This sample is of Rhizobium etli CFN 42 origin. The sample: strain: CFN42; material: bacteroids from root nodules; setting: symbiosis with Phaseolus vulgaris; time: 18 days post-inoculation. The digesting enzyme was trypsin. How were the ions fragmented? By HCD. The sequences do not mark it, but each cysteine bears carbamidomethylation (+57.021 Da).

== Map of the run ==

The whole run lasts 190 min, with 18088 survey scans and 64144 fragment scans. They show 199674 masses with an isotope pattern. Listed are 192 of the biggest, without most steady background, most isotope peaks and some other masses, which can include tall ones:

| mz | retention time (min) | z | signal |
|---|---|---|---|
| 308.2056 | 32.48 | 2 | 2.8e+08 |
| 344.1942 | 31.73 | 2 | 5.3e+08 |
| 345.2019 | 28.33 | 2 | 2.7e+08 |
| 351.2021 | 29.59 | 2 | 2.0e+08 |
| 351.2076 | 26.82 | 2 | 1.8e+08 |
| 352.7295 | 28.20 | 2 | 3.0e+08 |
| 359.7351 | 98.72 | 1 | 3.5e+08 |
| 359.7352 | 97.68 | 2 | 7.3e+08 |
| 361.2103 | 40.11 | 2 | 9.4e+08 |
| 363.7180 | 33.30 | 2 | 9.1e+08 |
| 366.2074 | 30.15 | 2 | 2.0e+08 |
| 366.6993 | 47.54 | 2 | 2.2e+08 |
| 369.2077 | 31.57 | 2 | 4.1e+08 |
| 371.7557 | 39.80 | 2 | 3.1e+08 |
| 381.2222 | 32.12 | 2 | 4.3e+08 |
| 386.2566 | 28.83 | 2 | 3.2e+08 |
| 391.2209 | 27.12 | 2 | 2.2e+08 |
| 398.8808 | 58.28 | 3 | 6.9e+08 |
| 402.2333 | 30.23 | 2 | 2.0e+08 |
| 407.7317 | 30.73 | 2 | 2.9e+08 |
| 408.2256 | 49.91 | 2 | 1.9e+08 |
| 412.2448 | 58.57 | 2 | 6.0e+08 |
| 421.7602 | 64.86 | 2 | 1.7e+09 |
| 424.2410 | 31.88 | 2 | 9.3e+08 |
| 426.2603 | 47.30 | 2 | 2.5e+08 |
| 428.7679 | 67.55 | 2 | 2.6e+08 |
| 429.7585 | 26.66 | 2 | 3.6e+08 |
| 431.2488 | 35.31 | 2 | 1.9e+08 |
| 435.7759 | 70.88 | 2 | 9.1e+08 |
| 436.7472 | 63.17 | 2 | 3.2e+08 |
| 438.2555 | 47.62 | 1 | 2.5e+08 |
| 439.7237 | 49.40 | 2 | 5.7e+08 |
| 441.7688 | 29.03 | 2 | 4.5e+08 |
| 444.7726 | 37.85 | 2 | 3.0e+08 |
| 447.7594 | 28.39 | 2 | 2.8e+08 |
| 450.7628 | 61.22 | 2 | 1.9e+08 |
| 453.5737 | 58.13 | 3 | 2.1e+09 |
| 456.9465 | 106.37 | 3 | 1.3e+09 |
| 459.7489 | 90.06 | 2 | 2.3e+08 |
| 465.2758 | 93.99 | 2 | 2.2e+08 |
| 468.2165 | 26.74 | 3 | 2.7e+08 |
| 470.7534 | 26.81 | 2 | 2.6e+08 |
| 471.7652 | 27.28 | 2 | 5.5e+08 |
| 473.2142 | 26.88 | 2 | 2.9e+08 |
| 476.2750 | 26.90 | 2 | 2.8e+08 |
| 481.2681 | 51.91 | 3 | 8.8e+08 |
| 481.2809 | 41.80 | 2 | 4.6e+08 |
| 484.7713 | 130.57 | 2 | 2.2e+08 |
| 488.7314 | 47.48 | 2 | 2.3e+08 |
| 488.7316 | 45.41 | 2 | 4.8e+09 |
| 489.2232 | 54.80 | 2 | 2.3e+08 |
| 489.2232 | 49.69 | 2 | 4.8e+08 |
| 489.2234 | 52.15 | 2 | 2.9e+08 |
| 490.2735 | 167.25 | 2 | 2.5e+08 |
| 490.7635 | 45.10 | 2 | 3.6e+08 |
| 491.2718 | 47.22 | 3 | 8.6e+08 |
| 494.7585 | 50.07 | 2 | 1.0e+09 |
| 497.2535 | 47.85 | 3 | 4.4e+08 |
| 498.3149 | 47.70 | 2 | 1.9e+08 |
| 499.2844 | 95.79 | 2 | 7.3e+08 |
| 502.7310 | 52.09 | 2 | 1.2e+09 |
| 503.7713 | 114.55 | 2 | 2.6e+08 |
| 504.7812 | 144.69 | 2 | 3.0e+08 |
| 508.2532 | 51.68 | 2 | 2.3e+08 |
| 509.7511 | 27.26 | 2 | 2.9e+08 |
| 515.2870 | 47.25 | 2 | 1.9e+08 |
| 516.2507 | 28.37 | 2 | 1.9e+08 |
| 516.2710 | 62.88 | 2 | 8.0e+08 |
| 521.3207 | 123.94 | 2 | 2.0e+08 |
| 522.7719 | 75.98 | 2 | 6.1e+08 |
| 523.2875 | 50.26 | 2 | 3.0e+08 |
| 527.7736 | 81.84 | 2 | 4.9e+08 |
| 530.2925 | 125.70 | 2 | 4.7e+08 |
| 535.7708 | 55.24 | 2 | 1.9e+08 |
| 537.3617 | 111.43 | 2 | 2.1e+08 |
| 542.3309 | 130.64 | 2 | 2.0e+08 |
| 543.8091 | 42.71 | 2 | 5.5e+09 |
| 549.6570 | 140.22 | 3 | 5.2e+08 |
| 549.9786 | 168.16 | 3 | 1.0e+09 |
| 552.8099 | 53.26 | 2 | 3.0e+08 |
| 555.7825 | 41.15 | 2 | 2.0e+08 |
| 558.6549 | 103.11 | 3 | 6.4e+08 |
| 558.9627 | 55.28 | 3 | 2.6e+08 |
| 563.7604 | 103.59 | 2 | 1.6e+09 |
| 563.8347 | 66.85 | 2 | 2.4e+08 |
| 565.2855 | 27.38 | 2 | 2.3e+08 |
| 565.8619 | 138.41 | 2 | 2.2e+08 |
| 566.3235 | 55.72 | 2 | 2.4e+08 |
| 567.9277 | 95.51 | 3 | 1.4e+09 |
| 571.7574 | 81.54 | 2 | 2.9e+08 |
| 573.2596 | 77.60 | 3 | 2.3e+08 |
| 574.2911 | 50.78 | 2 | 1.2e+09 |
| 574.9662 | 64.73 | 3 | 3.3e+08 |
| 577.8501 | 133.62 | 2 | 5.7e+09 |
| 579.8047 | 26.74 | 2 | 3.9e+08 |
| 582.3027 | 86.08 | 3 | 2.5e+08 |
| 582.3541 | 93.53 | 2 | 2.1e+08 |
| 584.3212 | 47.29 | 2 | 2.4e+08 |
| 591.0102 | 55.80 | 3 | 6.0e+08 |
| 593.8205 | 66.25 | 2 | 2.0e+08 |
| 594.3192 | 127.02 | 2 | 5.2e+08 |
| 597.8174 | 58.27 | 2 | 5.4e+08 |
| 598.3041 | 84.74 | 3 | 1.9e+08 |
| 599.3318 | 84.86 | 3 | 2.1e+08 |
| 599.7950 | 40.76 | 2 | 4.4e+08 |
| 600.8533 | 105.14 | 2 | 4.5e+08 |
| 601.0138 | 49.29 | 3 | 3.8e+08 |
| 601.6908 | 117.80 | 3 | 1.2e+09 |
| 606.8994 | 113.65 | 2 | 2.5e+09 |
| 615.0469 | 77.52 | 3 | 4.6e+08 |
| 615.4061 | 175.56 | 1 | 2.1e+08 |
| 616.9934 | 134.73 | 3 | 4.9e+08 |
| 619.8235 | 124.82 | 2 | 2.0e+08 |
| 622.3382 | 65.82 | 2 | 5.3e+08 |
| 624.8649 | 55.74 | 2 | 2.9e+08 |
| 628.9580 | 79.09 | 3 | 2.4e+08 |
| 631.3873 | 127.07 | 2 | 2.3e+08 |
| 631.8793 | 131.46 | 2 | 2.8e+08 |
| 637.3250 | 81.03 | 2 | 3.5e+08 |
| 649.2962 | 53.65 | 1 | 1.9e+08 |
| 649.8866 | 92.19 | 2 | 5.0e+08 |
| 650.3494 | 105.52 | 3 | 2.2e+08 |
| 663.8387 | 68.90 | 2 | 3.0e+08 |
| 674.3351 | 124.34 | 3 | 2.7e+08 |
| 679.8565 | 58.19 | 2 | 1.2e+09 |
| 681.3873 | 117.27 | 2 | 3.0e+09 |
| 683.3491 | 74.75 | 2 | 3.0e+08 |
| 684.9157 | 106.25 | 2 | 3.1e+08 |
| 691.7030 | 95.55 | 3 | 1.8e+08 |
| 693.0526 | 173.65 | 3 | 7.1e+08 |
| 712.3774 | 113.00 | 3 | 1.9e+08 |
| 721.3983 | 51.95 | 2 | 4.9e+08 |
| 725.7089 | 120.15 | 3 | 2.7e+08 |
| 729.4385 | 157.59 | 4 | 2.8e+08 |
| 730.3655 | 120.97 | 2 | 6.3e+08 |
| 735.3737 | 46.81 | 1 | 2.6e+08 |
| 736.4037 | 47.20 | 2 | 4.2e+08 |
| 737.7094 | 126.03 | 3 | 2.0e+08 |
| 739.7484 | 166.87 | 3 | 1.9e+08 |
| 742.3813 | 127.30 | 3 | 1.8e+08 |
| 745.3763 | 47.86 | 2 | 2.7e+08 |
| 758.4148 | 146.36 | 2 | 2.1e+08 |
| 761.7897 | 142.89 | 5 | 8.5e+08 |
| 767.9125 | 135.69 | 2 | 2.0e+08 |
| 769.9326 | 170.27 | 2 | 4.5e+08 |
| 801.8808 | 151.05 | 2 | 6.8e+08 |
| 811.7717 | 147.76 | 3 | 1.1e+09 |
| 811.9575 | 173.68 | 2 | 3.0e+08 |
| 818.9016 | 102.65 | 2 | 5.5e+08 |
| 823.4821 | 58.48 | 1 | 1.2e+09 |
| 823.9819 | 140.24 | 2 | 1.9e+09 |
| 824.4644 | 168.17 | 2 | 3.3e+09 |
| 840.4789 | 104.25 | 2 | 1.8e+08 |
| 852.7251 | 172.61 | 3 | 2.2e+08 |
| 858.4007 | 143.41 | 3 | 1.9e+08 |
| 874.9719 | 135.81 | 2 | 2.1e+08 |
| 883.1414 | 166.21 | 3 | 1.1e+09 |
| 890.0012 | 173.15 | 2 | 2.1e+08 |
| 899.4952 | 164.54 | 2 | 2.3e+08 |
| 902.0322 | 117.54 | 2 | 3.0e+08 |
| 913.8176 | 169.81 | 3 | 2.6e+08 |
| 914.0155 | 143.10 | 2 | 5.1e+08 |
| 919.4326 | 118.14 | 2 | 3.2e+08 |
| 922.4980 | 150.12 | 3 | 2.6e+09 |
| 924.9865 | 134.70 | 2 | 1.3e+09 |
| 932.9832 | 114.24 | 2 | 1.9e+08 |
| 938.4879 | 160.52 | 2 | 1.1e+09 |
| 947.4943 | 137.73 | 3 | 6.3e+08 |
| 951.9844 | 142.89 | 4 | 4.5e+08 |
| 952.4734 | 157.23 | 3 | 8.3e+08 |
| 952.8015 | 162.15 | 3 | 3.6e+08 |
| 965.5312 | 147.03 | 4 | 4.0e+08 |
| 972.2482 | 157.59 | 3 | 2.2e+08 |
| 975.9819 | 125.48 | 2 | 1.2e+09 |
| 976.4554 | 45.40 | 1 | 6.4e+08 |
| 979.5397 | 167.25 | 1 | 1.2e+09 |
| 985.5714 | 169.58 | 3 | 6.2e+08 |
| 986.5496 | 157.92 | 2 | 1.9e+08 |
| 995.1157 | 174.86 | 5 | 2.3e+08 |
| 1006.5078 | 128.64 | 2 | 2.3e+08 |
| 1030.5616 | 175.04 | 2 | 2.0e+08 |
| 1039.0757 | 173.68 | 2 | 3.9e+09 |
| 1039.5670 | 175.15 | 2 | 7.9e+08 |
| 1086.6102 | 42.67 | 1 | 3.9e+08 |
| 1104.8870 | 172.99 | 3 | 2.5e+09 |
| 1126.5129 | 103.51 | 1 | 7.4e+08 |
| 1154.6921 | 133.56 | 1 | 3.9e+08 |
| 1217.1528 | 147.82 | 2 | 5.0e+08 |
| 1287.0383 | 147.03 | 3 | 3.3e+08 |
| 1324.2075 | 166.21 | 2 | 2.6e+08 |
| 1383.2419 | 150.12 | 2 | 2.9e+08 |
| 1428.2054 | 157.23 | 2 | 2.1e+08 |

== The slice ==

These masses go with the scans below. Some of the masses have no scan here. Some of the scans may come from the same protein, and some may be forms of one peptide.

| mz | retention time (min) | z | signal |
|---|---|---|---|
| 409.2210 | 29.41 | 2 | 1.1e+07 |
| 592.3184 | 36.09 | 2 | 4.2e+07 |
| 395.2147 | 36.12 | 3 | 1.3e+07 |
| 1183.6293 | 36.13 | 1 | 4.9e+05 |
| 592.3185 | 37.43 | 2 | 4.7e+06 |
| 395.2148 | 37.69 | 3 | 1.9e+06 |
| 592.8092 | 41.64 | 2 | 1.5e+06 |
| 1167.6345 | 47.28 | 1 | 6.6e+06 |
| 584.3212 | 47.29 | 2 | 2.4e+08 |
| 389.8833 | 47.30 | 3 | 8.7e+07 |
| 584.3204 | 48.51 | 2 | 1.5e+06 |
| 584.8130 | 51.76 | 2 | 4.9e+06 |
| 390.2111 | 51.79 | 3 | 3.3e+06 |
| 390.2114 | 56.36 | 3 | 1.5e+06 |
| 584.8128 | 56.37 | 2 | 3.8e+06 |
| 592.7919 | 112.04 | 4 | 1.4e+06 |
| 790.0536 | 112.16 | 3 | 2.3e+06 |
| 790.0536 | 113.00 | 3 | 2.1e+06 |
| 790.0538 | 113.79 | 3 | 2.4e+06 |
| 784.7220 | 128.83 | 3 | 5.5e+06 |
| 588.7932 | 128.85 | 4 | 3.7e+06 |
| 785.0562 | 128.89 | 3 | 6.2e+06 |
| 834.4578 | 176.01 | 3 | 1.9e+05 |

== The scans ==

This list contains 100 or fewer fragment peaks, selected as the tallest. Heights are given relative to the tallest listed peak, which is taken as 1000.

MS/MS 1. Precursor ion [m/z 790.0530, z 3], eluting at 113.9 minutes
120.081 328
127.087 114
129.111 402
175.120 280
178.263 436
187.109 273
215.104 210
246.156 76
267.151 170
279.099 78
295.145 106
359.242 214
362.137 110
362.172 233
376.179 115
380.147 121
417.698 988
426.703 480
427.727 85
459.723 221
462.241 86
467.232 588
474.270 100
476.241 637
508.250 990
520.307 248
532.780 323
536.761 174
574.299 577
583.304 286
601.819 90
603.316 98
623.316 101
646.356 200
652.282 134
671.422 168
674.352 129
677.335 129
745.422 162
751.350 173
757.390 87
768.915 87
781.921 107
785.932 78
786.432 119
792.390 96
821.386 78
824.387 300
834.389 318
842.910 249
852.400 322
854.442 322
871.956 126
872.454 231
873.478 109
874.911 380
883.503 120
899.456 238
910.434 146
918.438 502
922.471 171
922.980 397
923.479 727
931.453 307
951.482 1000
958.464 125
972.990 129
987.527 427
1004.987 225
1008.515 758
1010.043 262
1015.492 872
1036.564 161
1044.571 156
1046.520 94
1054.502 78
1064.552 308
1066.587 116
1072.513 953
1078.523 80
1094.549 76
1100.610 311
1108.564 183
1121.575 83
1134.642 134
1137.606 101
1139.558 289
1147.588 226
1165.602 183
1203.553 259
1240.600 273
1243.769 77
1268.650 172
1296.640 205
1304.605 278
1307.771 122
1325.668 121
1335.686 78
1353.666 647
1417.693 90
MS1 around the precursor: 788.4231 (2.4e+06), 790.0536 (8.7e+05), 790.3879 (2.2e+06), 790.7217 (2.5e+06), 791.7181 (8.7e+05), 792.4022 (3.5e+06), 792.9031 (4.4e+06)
Peptide candidates:
1) DRHGGEVTVLTMGPPM(ox)AEDALR, 0.99
Source protein: Protein FixA (RHE_PD00224, Q8KIN8)
Fragment assignments:
mz,ion
175.120,y1
359.242,y3
376.179,b7++
417.698,b8-H2O++
426.703,b8++
427.727,y8-CH4SO++
459.723,y8++
467.232,b9-H2O++
474.270,y4
476.241,b9++
508.250,y9++
532.780,b10++
536.761,y10++
574.299,b11-H2O++
583.304,b11++
603.316,y5
652.282,b6
674.352,y6
677.335,b13++
751.350,b7
757.390,y7-CH4SO
821.386,y7
834.389,b8-H2O
852.400,b8
854.442,y8-CH4SO
874.911,b17-NH3++
918.438,y8
1008.515,y10-CH4SO
1015.492,y9
1036.564,a10
1054.502,y10-H2O
1064.552,b10
1072.513,y10
1137.606,a11
1139.558,y11-CH4SO
1147.588,b11-H2O
1165.602,b11
1203.553,y11
1240.600,y12-CH4SO
1268.650,a12
1296.640,b12
1304.605,y12
1325.668,a13
1353.666,b13
1417.693,y13

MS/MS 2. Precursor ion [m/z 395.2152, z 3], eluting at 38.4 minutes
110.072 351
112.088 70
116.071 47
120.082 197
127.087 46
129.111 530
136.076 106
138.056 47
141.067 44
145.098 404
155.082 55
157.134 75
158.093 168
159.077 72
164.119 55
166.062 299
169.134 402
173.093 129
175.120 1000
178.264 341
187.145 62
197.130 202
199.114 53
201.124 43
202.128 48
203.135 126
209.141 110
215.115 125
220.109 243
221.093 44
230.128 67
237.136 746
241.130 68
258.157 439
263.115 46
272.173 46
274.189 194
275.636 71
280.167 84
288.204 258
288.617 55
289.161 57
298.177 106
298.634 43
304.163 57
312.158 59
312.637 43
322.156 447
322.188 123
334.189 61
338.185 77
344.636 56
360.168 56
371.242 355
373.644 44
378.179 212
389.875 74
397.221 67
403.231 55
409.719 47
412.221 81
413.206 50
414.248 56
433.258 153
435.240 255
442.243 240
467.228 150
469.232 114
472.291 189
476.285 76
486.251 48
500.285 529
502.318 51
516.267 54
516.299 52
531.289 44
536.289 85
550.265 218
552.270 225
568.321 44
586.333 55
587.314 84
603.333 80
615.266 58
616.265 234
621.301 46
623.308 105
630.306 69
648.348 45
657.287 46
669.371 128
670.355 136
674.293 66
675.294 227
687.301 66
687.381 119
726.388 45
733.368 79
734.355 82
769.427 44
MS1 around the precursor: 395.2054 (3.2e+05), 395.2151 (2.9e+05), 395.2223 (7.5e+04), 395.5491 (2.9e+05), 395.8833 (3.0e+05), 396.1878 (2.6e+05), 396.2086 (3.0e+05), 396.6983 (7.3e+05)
Peptide candidates:
1) VHPVTNTIM(ox)R, 0.99
Source protein: Protein FixA (RHE_PD00224, Q8KIN8)
Fragment assignments:
mz,ion
110.072,imm H
112.088,imm R-NH3
158.093,y1-NH3
175.120,y1
209.141,a2
237.136,b2
258.157,y2-CH4SO
280.167,int. PVT-H2O
298.177,int. PVT
322.156,y2
334.189,b3
371.242,y3-CH4SO
412.221,int. PVTN
433.258,b4
435.240,y3
472.291,y4-CH4SO
516.299,b5-H2O
536.289,y4
586.333,y5-CH4SO
648.348,b6
687.381,y6-CH4SO
733.368,y6-H2O
734.355,y6-NH3

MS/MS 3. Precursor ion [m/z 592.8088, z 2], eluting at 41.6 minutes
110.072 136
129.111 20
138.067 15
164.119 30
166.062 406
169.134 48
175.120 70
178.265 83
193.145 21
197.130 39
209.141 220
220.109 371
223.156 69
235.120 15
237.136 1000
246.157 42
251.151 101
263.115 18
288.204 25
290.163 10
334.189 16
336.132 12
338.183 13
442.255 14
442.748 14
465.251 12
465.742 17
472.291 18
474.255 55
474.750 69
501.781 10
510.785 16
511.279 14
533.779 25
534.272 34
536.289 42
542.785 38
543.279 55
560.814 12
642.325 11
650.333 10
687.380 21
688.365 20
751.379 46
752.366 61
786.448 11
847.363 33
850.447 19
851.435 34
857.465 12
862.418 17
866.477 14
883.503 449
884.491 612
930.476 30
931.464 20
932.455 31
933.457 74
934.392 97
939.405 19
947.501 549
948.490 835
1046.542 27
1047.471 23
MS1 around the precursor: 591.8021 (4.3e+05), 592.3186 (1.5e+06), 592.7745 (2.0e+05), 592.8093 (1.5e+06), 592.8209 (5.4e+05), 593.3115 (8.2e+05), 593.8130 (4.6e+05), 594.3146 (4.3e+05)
Compared with scan 2, this peptide measures about 0.98 Da heavier. The peaks in common include scan 2's b2, b3, y1 and y4.
Peptide candidates:
1) VHPVTN(deam)TIM(ox)R, 0.55
2) anything else, 0.45
Source protein: Protein FixA (RHE_PD00224, Q8KIN8), if the peptide is right
Fragment assignments:
mz,ion
110.072,imm H
169.134,int. PV-CO
175.120,y1
197.130,int. PV
209.141,a2
235.120,int. HP
237.136,b2
334.189,b3
442.748,y8-CH4SO++
465.742,y8-H2O++
472.291,y4-CH4SO
474.750,y8++
511.279,y9-CH4SO++
534.272,y9-H2O++
536.289,y4
543.279,y9++
560.814,precursor-CH4SO++
688.365,y6-CH4SO
752.366,y6
851.435,y7
884.491,y8-CH4SO
930.476,y8-H2O
931.464,y8-NH3
948.490,y8

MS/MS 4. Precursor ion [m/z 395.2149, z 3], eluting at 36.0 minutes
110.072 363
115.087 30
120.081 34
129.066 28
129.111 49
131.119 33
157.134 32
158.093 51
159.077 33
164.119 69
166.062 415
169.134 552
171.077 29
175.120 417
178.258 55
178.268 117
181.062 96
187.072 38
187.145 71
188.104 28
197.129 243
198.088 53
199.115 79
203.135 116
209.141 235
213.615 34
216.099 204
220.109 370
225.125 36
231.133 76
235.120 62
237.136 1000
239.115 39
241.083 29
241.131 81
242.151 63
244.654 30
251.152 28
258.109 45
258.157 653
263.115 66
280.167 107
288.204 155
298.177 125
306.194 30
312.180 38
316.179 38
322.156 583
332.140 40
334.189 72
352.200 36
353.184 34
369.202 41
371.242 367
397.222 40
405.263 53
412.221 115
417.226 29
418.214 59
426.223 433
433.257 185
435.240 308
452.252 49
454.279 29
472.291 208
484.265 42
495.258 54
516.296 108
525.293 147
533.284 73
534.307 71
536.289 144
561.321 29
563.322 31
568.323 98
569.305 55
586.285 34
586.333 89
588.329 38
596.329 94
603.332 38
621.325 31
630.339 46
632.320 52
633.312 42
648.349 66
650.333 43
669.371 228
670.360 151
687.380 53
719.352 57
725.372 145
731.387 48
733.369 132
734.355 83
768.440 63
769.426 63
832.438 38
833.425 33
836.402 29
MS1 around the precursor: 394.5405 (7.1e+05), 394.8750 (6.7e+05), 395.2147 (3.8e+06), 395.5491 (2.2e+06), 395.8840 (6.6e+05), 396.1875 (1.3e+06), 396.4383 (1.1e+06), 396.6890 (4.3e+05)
Same precursor as scan 2, but 2 min earlier. The peaks in common include scan 2's b2, b3, b4, b6, y1, y2, y3 and y4.
Peptide candidates:
1) VHPVTNTIM(ox)R, 0.99
Source protein: Protein FixA (RHE_PD00224, Q8KIN8)
Fragment assignments:
mz,ion
110.072,imm H
158.093,y1-NH3
175.120,y1
209.141,a2
237.136,b2
258.157,y2-CH4SO
280.167,int. PVT-H2O
298.177,int. PVT
306.194,a3
316.179,b3-H2O
322.156,y2
334.189,b3
371.242,y3-CH4SO
405.263,a4
412.221,int. PVTN
418.214,y3-NH3
433.257,b4
435.240,y3
472.291,y4-CH4SO
516.296,b5-H2O
534.307,b5
536.289,y4
586.333,y5-CH4SO
630.339,b6-H2O
632.320,y5-H2O
633.312,y5-NH3
648.349,b6
650.333,y5
687.380,y6-CH4SO
731.387,b7-H2O
733.369,y6-H2O
734.355,y6-NH3
832.438,y7-H2O
833.425,y7-NH3

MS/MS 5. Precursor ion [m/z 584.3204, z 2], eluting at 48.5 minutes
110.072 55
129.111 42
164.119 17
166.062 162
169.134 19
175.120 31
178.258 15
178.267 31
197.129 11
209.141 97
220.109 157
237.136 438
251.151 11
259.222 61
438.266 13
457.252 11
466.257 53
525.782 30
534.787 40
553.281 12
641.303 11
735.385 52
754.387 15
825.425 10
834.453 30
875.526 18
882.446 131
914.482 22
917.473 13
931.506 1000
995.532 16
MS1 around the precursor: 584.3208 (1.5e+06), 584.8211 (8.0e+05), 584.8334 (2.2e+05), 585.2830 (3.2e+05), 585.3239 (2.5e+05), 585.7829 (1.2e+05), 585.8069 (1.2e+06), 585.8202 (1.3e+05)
Peptide candidates:
1) VHPVTNTIMR, 0.99
Source protein: Protein FixA (RHE_PD00224, Q8KIN8)
Fragment assignments:
mz,ion
110.072,imm H
169.134,int. PV-CO
175.120,y1
197.129,int. PV
209.141,a2
237.136,b2
457.252,y8-H2O++
466.257,y8++
525.782,y9-H2O++
534.787,y9++
735.385,y6
834.453,y7
914.482,y8-NH3
931.506,y8

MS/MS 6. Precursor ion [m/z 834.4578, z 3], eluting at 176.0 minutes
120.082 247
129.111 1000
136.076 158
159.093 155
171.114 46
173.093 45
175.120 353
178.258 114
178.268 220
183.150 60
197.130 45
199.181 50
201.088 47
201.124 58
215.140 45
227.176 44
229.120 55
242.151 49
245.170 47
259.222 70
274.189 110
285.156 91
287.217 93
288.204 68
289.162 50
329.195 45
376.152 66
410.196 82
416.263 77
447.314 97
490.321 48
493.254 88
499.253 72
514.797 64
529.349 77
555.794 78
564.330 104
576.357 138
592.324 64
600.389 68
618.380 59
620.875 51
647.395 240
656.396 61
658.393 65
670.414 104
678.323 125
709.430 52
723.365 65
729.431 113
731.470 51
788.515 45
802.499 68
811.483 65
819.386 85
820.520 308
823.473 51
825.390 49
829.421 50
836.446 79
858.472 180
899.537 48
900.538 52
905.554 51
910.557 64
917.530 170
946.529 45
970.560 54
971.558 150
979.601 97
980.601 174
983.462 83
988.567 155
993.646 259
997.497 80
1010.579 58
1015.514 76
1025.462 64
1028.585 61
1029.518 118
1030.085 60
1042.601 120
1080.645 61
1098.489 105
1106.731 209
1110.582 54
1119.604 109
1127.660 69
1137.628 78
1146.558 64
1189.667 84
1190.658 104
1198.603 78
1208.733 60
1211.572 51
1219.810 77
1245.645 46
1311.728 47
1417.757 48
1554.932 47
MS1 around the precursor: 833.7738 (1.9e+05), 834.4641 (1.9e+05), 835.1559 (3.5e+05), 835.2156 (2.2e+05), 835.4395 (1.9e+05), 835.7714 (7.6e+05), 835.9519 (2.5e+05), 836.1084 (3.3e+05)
Peptide candidates:
1) QGVPTIINPYDLFALEEALQLR as its M+1 isotope, 0.99
Source protein: Protein FixA (RHE_PD00224, Q8KIN8)
Fragment assignments:
mz,ion
120.082,imm F
136.076,imm Y
175.120,y1
285.156,b3
288.204,y2
376.152,int. PYD
416.263,y3
529.349,y4
600.389,y5
709.430,b7
729.431,y6
823.473,b8
858.472,y7
971.558,y8
1042.601,y9
1189.667,y10
1198.603,b11
1417.757,y12

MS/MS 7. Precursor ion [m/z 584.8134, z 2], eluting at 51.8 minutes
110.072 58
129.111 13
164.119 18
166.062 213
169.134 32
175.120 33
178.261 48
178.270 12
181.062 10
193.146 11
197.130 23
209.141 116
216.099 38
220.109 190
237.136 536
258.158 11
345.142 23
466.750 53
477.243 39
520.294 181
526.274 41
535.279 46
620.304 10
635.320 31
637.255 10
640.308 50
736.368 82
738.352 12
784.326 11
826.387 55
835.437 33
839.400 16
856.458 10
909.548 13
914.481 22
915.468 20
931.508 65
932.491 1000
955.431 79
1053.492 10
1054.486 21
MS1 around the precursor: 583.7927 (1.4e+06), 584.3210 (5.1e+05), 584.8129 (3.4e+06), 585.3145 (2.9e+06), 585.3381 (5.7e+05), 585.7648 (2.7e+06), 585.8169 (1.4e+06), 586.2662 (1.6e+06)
Against scan 5, the neutral mass is about 0.99 Da heavier. The peaks in common include scan 5's b2 and y1. Shifted by that mass, divided by the ion's charge: scan 5's y6 to 736.368, y7 to 835.437, y8 to 932.491, y8++ to 466.750, y9++ to 535.279.
Peptide candidates:
1) VHPVTN(deam)TIMR, 0.99
Source protein: Protein FixA (RHE_PD00224, Q8KIN8)
Fragment assignments:
mz,ion
110.072,imm H
169.134,int. PV-CO
175.120,y1
197.130,int. PV
209.141,a2
237.136,b2
466.750,y8++
520.294,y4
526.274,y9-H2O++
535.279,y9++
635.320,y5
736.368,y6
835.437,y7
914.481,y8-H2O
915.468,y8-NH3
932.491,y8

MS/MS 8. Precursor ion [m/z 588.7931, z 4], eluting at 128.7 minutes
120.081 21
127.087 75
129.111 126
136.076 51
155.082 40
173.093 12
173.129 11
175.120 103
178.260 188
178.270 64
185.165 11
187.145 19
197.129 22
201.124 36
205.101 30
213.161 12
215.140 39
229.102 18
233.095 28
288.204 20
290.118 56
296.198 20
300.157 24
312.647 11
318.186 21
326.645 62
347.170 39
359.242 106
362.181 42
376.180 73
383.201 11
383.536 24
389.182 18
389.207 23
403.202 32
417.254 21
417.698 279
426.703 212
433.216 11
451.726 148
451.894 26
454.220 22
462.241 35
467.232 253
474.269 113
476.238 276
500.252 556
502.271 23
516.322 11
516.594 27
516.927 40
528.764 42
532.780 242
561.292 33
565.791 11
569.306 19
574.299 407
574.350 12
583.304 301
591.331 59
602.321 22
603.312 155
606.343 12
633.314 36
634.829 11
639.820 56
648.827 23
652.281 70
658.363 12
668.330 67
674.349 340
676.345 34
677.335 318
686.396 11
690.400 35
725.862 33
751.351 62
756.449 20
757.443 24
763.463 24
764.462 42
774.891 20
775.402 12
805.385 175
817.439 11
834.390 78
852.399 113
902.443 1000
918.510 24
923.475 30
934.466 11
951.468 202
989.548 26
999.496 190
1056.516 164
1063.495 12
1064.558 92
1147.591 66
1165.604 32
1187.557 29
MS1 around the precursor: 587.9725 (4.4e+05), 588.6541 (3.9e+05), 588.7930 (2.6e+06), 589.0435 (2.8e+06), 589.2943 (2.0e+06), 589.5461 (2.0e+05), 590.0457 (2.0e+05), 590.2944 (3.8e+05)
Compared with scan 1, this peptide measures about 15.99 Da lighter. Recurring here: that scan's b11, b11++, b13++, y1, y3, y4, y5 and y6. Shifted by that mass, divided by the ion's charge: that scan's y7 to 805.385, y8 to 902.443, y8++ to 451.726, y9 to 999.496, y9++ to 500.252.
Peptide candidates:
1) DRHGGEVTVLTMGPPMAEDALR, 0.99
Source protein: Protein FixA (RHE_PD00224, Q8KIN8)
Fragment assignments:
mz,ion
127.087,int. GP-CO
155.082,int. GP
173.129,int. VT-CO
175.120,y1
185.165,int. VL-CO
187.145,int. LT-CO
197.129,int. LT-H2O
201.124,int. VT
205.101,b3++
213.161,int. VL
215.140,int. LT
229.102,int. PM
233.095,int. TM
288.204,y2
290.118,int. TMG
300.157,int. DAL
326.645,b6++
359.242,y3
376.180,b7++
389.207,b11+++
403.202,y7++
417.698,b8-H2O++
426.703,b8++
451.726,y8++
451.894,b13+++
467.232,b9-H2O++
474.269,y4
476.238,b9++
500.252,y9++
516.594,b15+++
516.927,b15+++ isotope
528.764,y10++
532.780,b10++
574.299,b11-H2O++
583.304,b11++
603.312,y5
639.820,b12-H2O++
648.827,b12++
652.281,b6
668.330,b13-H2O++
674.349,y6
677.335,b13++
725.862,b14++
751.351,b7
805.385,y7
834.390,b8-H2O
852.399,b8
902.443,y8
923.475,a9
951.468,b9
999.496,y9
1056.516,y10
1064.558,b10
1147.591,b11-H2O
1165.604,b11
1187.557,y11

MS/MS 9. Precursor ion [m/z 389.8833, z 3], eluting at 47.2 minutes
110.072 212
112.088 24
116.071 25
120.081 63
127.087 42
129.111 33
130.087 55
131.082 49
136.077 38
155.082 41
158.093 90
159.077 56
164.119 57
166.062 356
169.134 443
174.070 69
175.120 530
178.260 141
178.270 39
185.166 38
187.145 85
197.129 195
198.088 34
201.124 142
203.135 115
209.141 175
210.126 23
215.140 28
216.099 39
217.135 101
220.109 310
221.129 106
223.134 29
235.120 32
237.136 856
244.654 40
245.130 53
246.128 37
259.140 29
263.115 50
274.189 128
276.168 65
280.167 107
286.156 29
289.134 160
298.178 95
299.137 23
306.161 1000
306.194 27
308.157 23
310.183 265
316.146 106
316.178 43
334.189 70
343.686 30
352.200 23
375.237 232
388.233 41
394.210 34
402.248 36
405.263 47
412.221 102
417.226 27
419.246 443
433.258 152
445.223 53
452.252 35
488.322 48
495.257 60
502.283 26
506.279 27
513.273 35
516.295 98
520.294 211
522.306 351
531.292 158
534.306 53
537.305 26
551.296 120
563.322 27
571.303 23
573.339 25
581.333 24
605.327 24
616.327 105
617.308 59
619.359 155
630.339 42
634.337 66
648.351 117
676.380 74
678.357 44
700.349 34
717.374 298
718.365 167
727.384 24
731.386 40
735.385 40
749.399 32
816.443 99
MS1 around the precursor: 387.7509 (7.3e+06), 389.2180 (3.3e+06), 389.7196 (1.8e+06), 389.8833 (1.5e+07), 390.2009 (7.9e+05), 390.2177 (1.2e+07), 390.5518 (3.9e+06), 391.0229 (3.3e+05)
Same neutral mass as scan 5, at another charge. The peaks in common include that scan's b2, y1 and y6.
Peptide candidates:
1) VHPVTNTIMR, 0.99
Source protein: Protein FixA (RHE_PD00224, Q8KIN8)
Fragment assignments:
mz,ion
110.072,imm H
112.088,imm R-NH3
158.093,y1-NH3
169.134,int. PV-CO
175.120,y1
187.145,int. TI-CO
197.129,int. PV
198.088,int. TN-H2O
201.124,int. VT
209.141,a2
210.126,y3++
215.140,int. TI
216.099,int. TN
217.135,b4++
235.120,int. HP
237.136,b2
280.167,int. PVT-H2O
289.134,y2-NH3
298.178,int. PVT
306.161,y2
306.194,a3
316.178,b3-H2O
334.189,b3
405.263,a4
412.221,int. PVTN
419.246,y3
433.258,b4
502.283,y4-H2O
513.273,int. PVTNT
516.295,b5-H2O
520.294,y4
534.306,b5
616.327,y5-H2O
617.308,y5-NH3
630.339,b6-H2O
634.337,y5
648.351,b6
717.374,y6-H2O
718.365,y6-NH3
731.386,b7-H2O
735.385,y6
749.399,b7
816.443,y7-H2O

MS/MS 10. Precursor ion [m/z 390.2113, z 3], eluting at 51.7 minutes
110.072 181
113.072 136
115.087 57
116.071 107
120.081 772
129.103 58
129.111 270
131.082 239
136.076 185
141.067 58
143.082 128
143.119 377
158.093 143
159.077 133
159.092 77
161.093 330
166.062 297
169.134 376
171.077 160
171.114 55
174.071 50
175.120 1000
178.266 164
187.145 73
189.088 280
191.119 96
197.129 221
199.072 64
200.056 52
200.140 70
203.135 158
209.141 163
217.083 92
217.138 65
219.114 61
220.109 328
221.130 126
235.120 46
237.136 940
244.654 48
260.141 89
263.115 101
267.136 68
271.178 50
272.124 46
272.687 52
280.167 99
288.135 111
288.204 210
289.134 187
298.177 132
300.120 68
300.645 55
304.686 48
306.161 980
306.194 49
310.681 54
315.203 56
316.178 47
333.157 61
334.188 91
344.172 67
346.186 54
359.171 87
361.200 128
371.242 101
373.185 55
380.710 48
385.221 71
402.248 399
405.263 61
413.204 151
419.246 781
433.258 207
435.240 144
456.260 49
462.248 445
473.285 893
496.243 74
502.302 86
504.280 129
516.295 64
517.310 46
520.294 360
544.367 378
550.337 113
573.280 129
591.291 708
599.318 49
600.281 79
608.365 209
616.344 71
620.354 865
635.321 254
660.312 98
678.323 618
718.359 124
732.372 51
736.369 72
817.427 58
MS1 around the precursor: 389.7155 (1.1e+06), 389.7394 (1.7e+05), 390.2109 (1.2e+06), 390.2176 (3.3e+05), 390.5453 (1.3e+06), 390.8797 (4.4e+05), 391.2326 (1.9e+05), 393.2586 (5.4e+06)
Same neutral mass as scan 7, in a different charge state and at about the same time. Recurring here: that scan's b2, y1, y4, y5 and y6.
Peptide candidates:
1) VHPVTN(deam)TIMR, 0.99
Source protein: Protein FixA (RHE_PD00224, Q8KIN8)
Fragment assignments:
mz,ion
110.072,imm H
158.093,y1-NH3
175.120,y1
209.141,a2
237.136,b2
280.167,int. PVT-H2O
289.134,y2-NH3
298.177,int. PVT
306.161,y2
306.194,a3
316.178,b3-H2O
334.188,b3
405.263,a4
413.204,int. PVTN(deam)
419.246,y3
433.258,b4
435.240,int. HPVT
516.295,b5-H2O
520.294,y4
635.321,y5
718.359,y6-H2O
732.372,b7-H2O
736.369,y6
817.427,y7-H2O

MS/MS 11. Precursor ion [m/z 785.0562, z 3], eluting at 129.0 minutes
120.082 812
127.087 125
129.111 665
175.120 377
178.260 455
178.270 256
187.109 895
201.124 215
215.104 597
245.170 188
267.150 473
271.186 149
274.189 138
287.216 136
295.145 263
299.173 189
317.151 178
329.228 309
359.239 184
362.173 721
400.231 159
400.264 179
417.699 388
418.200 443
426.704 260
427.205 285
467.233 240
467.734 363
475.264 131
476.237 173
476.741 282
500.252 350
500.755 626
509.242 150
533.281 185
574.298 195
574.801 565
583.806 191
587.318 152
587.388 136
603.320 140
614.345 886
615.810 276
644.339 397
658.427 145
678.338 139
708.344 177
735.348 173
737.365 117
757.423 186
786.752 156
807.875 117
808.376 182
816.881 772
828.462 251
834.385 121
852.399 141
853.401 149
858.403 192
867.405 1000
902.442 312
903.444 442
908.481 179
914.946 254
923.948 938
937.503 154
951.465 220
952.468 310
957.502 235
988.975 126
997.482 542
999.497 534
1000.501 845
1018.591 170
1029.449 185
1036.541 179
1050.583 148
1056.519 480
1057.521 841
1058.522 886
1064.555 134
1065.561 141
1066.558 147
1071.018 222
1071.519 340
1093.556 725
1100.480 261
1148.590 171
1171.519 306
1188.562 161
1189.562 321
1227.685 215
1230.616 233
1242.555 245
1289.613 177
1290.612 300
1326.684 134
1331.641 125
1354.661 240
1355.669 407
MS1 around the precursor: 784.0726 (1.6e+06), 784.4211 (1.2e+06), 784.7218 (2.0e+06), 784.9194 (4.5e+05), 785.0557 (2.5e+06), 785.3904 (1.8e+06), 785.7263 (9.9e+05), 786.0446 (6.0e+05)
Peptide candidates:
1) DRHGGEVTVLTMGPPMAEDALR as its M+1 isotope, 0.90
Source protein: Protein FixA (RHE_PD00224, Q8KIN8)
Fragment assignments:
mz,ion
175.120,y1
359.239,y3
417.699,b8-H2O++
418.200,b8-H2O++ isotope
426.704,b8++
427.205,b8++ isotope
467.233,b9-H2O++
467.734,b9-H2O++ isotope
476.237,b9++
476.741,b9++ isotope
500.252,y9++
500.755,y9++ isotope
574.298,b11-H2O++
574.801,b11-H2O++ isotope
834.385,b8-H2O
852.399,b8
853.401,b8 isotope
902.442,y8
903.444,y8 isotope
951.465,b9
952.468,b9 isotope
999.497,y9
1000.501,y9 isotope
1056.519,y10
1057.521,y10 isotope
1058.522,y10 2nd isotope
1064.555,b10
1065.561,b10 isotope
1066.558,b10 2nd isotope

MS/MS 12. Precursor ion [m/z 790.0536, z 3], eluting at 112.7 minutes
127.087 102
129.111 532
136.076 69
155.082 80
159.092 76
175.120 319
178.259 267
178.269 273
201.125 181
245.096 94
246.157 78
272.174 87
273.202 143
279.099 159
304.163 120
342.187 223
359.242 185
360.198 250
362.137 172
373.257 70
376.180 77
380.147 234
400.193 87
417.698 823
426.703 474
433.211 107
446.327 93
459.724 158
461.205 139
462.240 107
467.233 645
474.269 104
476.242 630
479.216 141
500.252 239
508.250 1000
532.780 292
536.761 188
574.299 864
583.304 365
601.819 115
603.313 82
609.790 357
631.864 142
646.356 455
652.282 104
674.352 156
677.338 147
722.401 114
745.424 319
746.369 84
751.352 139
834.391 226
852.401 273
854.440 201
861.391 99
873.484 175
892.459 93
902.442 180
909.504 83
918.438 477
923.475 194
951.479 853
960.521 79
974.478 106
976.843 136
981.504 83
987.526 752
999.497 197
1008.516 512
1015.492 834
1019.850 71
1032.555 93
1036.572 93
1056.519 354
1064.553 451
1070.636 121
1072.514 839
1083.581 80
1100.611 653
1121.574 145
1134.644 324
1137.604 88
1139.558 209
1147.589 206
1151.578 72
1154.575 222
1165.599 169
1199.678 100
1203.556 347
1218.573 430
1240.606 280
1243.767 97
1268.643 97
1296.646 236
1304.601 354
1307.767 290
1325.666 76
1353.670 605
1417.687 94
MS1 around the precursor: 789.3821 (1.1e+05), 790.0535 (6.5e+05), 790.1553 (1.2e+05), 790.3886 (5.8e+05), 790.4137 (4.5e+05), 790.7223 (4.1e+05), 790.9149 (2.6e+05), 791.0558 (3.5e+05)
Same precursor as scan 1. The peaks in common include that scan's y8++, y9, y9++, y10, y10++, y11, y12 and y13.
Peptide candidates:
1) DRHGGEVTVLTMGPPM(ox)AEDALR, 0.99
Source protein: Protein FixA (RHE_PD00224, Q8KIN8)
Fragment assignments:
mz,ion
127.087,int. GP-CO
155.082,int. GP
175.120,y1
201.125,int. VT
245.096,int. PM(ox)
359.242,y3
376.180,b7++
417.698,b8-H2O++
426.703,b8++
459.724,y8++
467.233,b9-H2O++
474.269,y4
476.242,b9++
508.250,y9++
532.780,b10++
536.761,y10++
574.299,b11-H2O++
583.304,b11++
603.313,y5
652.282,b6
674.352,y6
677.338,b13++
751.352,b7
834.391,b8-H2O
852.401,b8
854.440,y8-CH4SO
918.438,y8
1008.516,y10-CH4SO
1015.492,y9
1064.553,b10
1072.514,y10
1137.604,a11
1139.558,y11-CH4SO
1147.589,b11-H2O
1165.599,b11
1203.556,y11
1240.606,y12-CH4SO
1268.643,a12
1296.646,b12
1304.601,y12
1325.666,a13
1353.670,b13
1417.687,y13

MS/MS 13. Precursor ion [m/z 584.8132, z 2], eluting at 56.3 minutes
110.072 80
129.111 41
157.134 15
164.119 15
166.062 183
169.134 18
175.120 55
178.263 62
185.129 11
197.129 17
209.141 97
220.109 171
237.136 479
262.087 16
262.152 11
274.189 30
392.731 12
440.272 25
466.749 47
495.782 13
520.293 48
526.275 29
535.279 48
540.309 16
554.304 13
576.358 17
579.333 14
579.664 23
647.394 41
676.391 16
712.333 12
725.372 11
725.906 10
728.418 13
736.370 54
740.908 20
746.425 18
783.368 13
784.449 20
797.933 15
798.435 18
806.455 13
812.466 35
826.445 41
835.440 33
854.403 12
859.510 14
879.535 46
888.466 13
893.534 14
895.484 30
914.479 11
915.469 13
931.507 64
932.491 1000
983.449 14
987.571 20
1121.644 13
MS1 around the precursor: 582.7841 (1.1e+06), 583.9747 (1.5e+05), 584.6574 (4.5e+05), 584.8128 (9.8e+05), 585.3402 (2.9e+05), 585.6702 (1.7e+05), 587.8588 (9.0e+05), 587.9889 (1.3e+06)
Same neutral mass as scan 10, in a different charge state, but 5 min later. Shared peaks include that scan's b2, y1, y4 and y6.
Peptide candidates:
1) VHPVTN(deam)TIMR, 0.98
Source protein: Protein FixA (RHE_PD00224, Q8KIN8)
Fragment assignments:
mz,ion
110.072,imm H
169.134,int. PV-CO
175.120,y1
197.129,int. PV
209.141,a2
237.136,b2
466.749,y8++
520.293,y4
526.275,y9-H2O++
535.279,y9++
736.370,y6
835.440,y7
914.479,y8-H2O
915.469,y8-NH3
932.491,y8

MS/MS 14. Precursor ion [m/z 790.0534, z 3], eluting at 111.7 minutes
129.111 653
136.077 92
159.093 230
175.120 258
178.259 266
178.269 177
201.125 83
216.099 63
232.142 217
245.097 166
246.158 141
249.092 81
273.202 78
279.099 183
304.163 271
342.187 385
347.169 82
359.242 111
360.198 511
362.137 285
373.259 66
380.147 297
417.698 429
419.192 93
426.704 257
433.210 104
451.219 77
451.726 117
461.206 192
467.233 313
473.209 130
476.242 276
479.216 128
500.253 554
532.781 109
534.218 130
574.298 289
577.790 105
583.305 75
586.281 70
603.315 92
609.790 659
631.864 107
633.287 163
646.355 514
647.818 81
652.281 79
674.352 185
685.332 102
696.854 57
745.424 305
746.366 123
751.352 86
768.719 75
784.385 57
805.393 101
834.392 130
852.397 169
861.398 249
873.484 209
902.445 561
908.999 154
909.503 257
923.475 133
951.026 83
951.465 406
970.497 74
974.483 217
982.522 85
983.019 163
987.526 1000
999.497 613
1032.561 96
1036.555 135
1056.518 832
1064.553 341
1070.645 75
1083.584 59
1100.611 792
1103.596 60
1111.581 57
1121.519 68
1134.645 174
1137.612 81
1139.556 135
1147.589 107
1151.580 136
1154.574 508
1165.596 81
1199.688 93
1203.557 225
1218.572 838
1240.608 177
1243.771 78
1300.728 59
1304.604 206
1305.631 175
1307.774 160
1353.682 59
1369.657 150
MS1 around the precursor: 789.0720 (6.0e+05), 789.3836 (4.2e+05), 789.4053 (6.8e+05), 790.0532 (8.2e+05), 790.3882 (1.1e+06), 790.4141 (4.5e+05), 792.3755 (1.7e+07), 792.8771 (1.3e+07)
The same precursor as scan 12. A modification may sit on another residue here, which would move the fragments between the two sites. The peaks in common include that scan's b11, b11++, y1, y3, y5, y6, y11 and y12.
Peptide candidates:
1) DRHGGEVTVLTM(ox)GPPMAEDALR, 0.99
Source protein: Protein FixA (RHE_PD00224, Q8KIN8)
Fragment assignments:
mz,ion
175.120,y1
359.242,y3
417.698,b8-H2O++
426.704,b8++
451.726,y8++
467.233,b9-H2O++
476.242,b9++
500.253,y9++
532.781,b10++
574.298,b11-H2O++
583.305,b11++
586.281,y5-NH3
603.315,y5
647.818,b12-H2O++
652.281,b6
674.352,y6
685.332,b13++
751.352,b7
768.719,precursor-CH4SO+++
784.385,precursor-NH3+++
805.393,y7
834.392,b8-H2O
852.397,b8
902.445,y8
923.475,a9
951.465,b9
999.497,y9
1036.555,a10
1056.518,y10
1064.553,b10
1137.612,a11
1139.556,y11-CH4SO
1147.589,b11-H2O
1165.596,b11
1203.557,y11
1240.608,y12-CH4SO
1304.604,y12
1353.682,y13-CH4SO
1369.657,b13
Probably mixed in: YDTVINQVGITEAR (2+), giving y2 246.158, b2 279.099, b3 380.147, b4 479.216, y6 646.355, y7 745.424, y8 873.484, y9 987.526, y10 1100.611, y11 1199.688, y12 1300.728

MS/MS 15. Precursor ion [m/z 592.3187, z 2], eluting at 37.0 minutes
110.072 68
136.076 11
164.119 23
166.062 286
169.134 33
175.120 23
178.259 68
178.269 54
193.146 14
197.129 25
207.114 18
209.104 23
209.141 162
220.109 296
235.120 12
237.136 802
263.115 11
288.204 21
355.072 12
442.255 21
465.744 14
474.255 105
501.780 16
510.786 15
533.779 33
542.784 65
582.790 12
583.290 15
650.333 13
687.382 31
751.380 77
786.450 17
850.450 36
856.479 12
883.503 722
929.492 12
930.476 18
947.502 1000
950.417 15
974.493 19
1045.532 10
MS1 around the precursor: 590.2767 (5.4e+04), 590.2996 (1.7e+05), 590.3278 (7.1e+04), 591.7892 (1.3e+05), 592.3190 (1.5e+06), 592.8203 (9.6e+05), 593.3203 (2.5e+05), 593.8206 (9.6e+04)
Same neutral mass as scan 4, in a different charge state. Shared peaks include that scan's b2, y1 and y5.
Peptide candidates:
1) VHPVTNTIM(ox)R, 0.99
Source protein: Protein FixA (RHE_PD00224, Q8KIN8)
Fragment assignments:
mz,ion
110.072,imm H
169.134,int. PV-CO
175.120,y1
197.129,int. PV
209.141,a2
235.120,int. HP
237.136,b2
442.255,y8-CH4SO++
465.744,y8-NH3++
474.255,y8++
510.786,y9-CH4SO++
533.779,y9-H2O++
542.784,y9++
650.333,y5
687.382,y6-CH4SO
751.380,y6
786.450,y7-CH4SO
850.450,y7
883.503,y8-CH4SO
929.492,y8-H2O
930.476,y8-NH3
947.502,y8

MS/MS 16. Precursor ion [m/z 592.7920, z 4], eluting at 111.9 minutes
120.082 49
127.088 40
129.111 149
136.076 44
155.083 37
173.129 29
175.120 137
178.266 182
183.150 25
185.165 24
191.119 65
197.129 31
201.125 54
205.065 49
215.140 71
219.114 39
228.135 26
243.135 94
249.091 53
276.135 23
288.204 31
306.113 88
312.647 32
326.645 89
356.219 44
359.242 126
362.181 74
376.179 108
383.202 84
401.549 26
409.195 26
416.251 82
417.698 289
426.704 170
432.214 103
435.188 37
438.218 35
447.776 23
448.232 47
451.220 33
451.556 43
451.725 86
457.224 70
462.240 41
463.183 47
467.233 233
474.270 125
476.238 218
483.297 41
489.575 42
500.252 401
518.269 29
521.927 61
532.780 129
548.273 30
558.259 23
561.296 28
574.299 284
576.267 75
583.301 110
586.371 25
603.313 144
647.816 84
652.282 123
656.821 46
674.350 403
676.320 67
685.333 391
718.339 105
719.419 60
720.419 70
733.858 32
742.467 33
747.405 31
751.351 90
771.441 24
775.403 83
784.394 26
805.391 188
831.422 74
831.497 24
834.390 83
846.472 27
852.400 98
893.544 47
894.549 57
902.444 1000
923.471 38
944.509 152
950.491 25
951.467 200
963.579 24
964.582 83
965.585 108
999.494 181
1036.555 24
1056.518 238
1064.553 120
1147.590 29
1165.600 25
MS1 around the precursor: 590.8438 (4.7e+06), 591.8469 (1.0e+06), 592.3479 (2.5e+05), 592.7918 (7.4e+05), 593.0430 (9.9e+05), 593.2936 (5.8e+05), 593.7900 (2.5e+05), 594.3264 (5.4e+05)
The same neutral mass as scan 12, at another charge. A modification may sit on another residue here, which would move the fragments between the two sites. Recurring here: that scan's b10++, b11, b11++, y1, y3, y4, y5 and y6.
Peptide candidates:
1) DRHGGEVTVLTM(ox)GPPMAEDALR, 0.99
Source protein: Protein FixA (RHE_PD00224, Q8KIN8)
Fragment assignments:
mz,ion
127.088,int. GP-CO
155.083,int. GP
173.129,int. VT-CO
175.120,y1
197.129,int. LT-H2O
201.125,int. VT
205.065,int. M(ox)G
215.140,int. LT
249.091,int. TM(ox)
288.204,y2
306.113,int. TM(ox)G
326.645,b6++
359.242,y3
376.179,b7++
409.195,b3
417.698,b8-H2O++
426.704,b8++
438.218,b12+++
451.725,y8++
457.224,b13+++
467.233,b9-H2O++
474.270,y4
476.238,b9++
489.575,b14+++
500.252,y9++
521.927,b15+++
532.780,b10++
574.299,b11-H2O++
583.301,b11++
603.313,y5
647.816,b12-H2O++
652.282,b6
656.821,b12++
674.350,y6
685.333,b13++
733.858,b14++
751.351,b7
805.391,y7
834.390,b8-H2O
852.400,b8
902.444,y8
923.471,a9
951.467,b9
999.494,y9
1036.555,a10
1056.518,y10
1064.553,b10
1147.590,b11-H2O
1165.600,b11

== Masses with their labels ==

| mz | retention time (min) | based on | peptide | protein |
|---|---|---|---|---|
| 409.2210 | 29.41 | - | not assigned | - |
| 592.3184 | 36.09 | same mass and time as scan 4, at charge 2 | VHPVTNTIM(ox)R | Protein FixA (Q8KIN8) |
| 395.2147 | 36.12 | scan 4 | VHPVTNTIM(ox)R | Protein FixA (Q8KIN8) |
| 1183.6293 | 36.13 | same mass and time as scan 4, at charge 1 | VHPVTNTIM(ox)R | Protein FixA (Q8KIN8) |
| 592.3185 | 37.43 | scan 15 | VHPVTNTIM(ox)R | Protein FixA (Q8KIN8) |
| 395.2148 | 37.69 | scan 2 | VHPVTNTIM(ox)R | Protein FixA (Q8KIN8) |
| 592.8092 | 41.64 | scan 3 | VHPVTN(deam)TIM(ox)R (uncertain) | Protein FixA (Q8KIN8), if the peptide is right |
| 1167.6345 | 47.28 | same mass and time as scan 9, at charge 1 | VHPVTNTIMR | Protein FixA (Q8KIN8) |
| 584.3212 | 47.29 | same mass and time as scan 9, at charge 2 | VHPVTNTIMR | Protein FixA (Q8KIN8) |
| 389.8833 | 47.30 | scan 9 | VHPVTNTIMR | Protein FixA (Q8KIN8) |
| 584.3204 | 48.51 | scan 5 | VHPVTNTIMR | Protein FixA (Q8KIN8) |
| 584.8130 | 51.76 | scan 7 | VHPVTN(deam)TIMR | Protein FixA (Q8KIN8) |
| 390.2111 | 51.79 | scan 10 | VHPVTN(deam)TIMR | Protein FixA (Q8KIN8) |
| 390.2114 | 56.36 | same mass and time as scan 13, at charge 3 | VHPVTN(deam)TIMR | Protein FixA (Q8KIN8) |
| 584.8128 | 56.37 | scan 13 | VHPVTN(deam)TIMR | Protein FixA (Q8KIN8) |
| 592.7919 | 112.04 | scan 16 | DRHGGEVTVLTM(ox)GPPMAEDALR | Protein FixA (Q8KIN8) |
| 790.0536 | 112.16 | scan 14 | DRHGGEVTVLTM(ox)GPPMAEDALR | Protein FixA (Q8KIN8) |
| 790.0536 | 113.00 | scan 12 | DRHGGEVTVLTMGPPM(ox)AEDALR | Protein FixA (Q8KIN8) |
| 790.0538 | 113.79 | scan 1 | DRHGGEVTVLTMGPPM(ox)AEDALR | Protein FixA (Q8KIN8) |
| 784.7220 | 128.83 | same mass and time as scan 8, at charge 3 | DRHGGEVTVLTMGPPMAEDALR | Protein FixA (Q8KIN8) |
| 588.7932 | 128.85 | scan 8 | DRHGGEVTVLTMGPPMAEDALR | Protein FixA (Q8KIN8) |
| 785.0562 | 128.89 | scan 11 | DRHGGEVTVLTMGPPMAEDALR as its M+1 isotope | Protein FixA (Q8KIN8) |
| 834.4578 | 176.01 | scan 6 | QGVPTIINPYDLFALEEALQLR as its M+1 isotope | Protein FixA (Q8KIN8) |

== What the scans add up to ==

- Scans 1, 2, 4, 5, 6, 7, 8, 9, 10, 11, 12, 13, 14, 15 and 16: 3 peptides of Protein FixA (RHE_PD00224, Q8KIN8). These scans cover residues 18-71 of its 282 residues. Scan 3 may belong here too.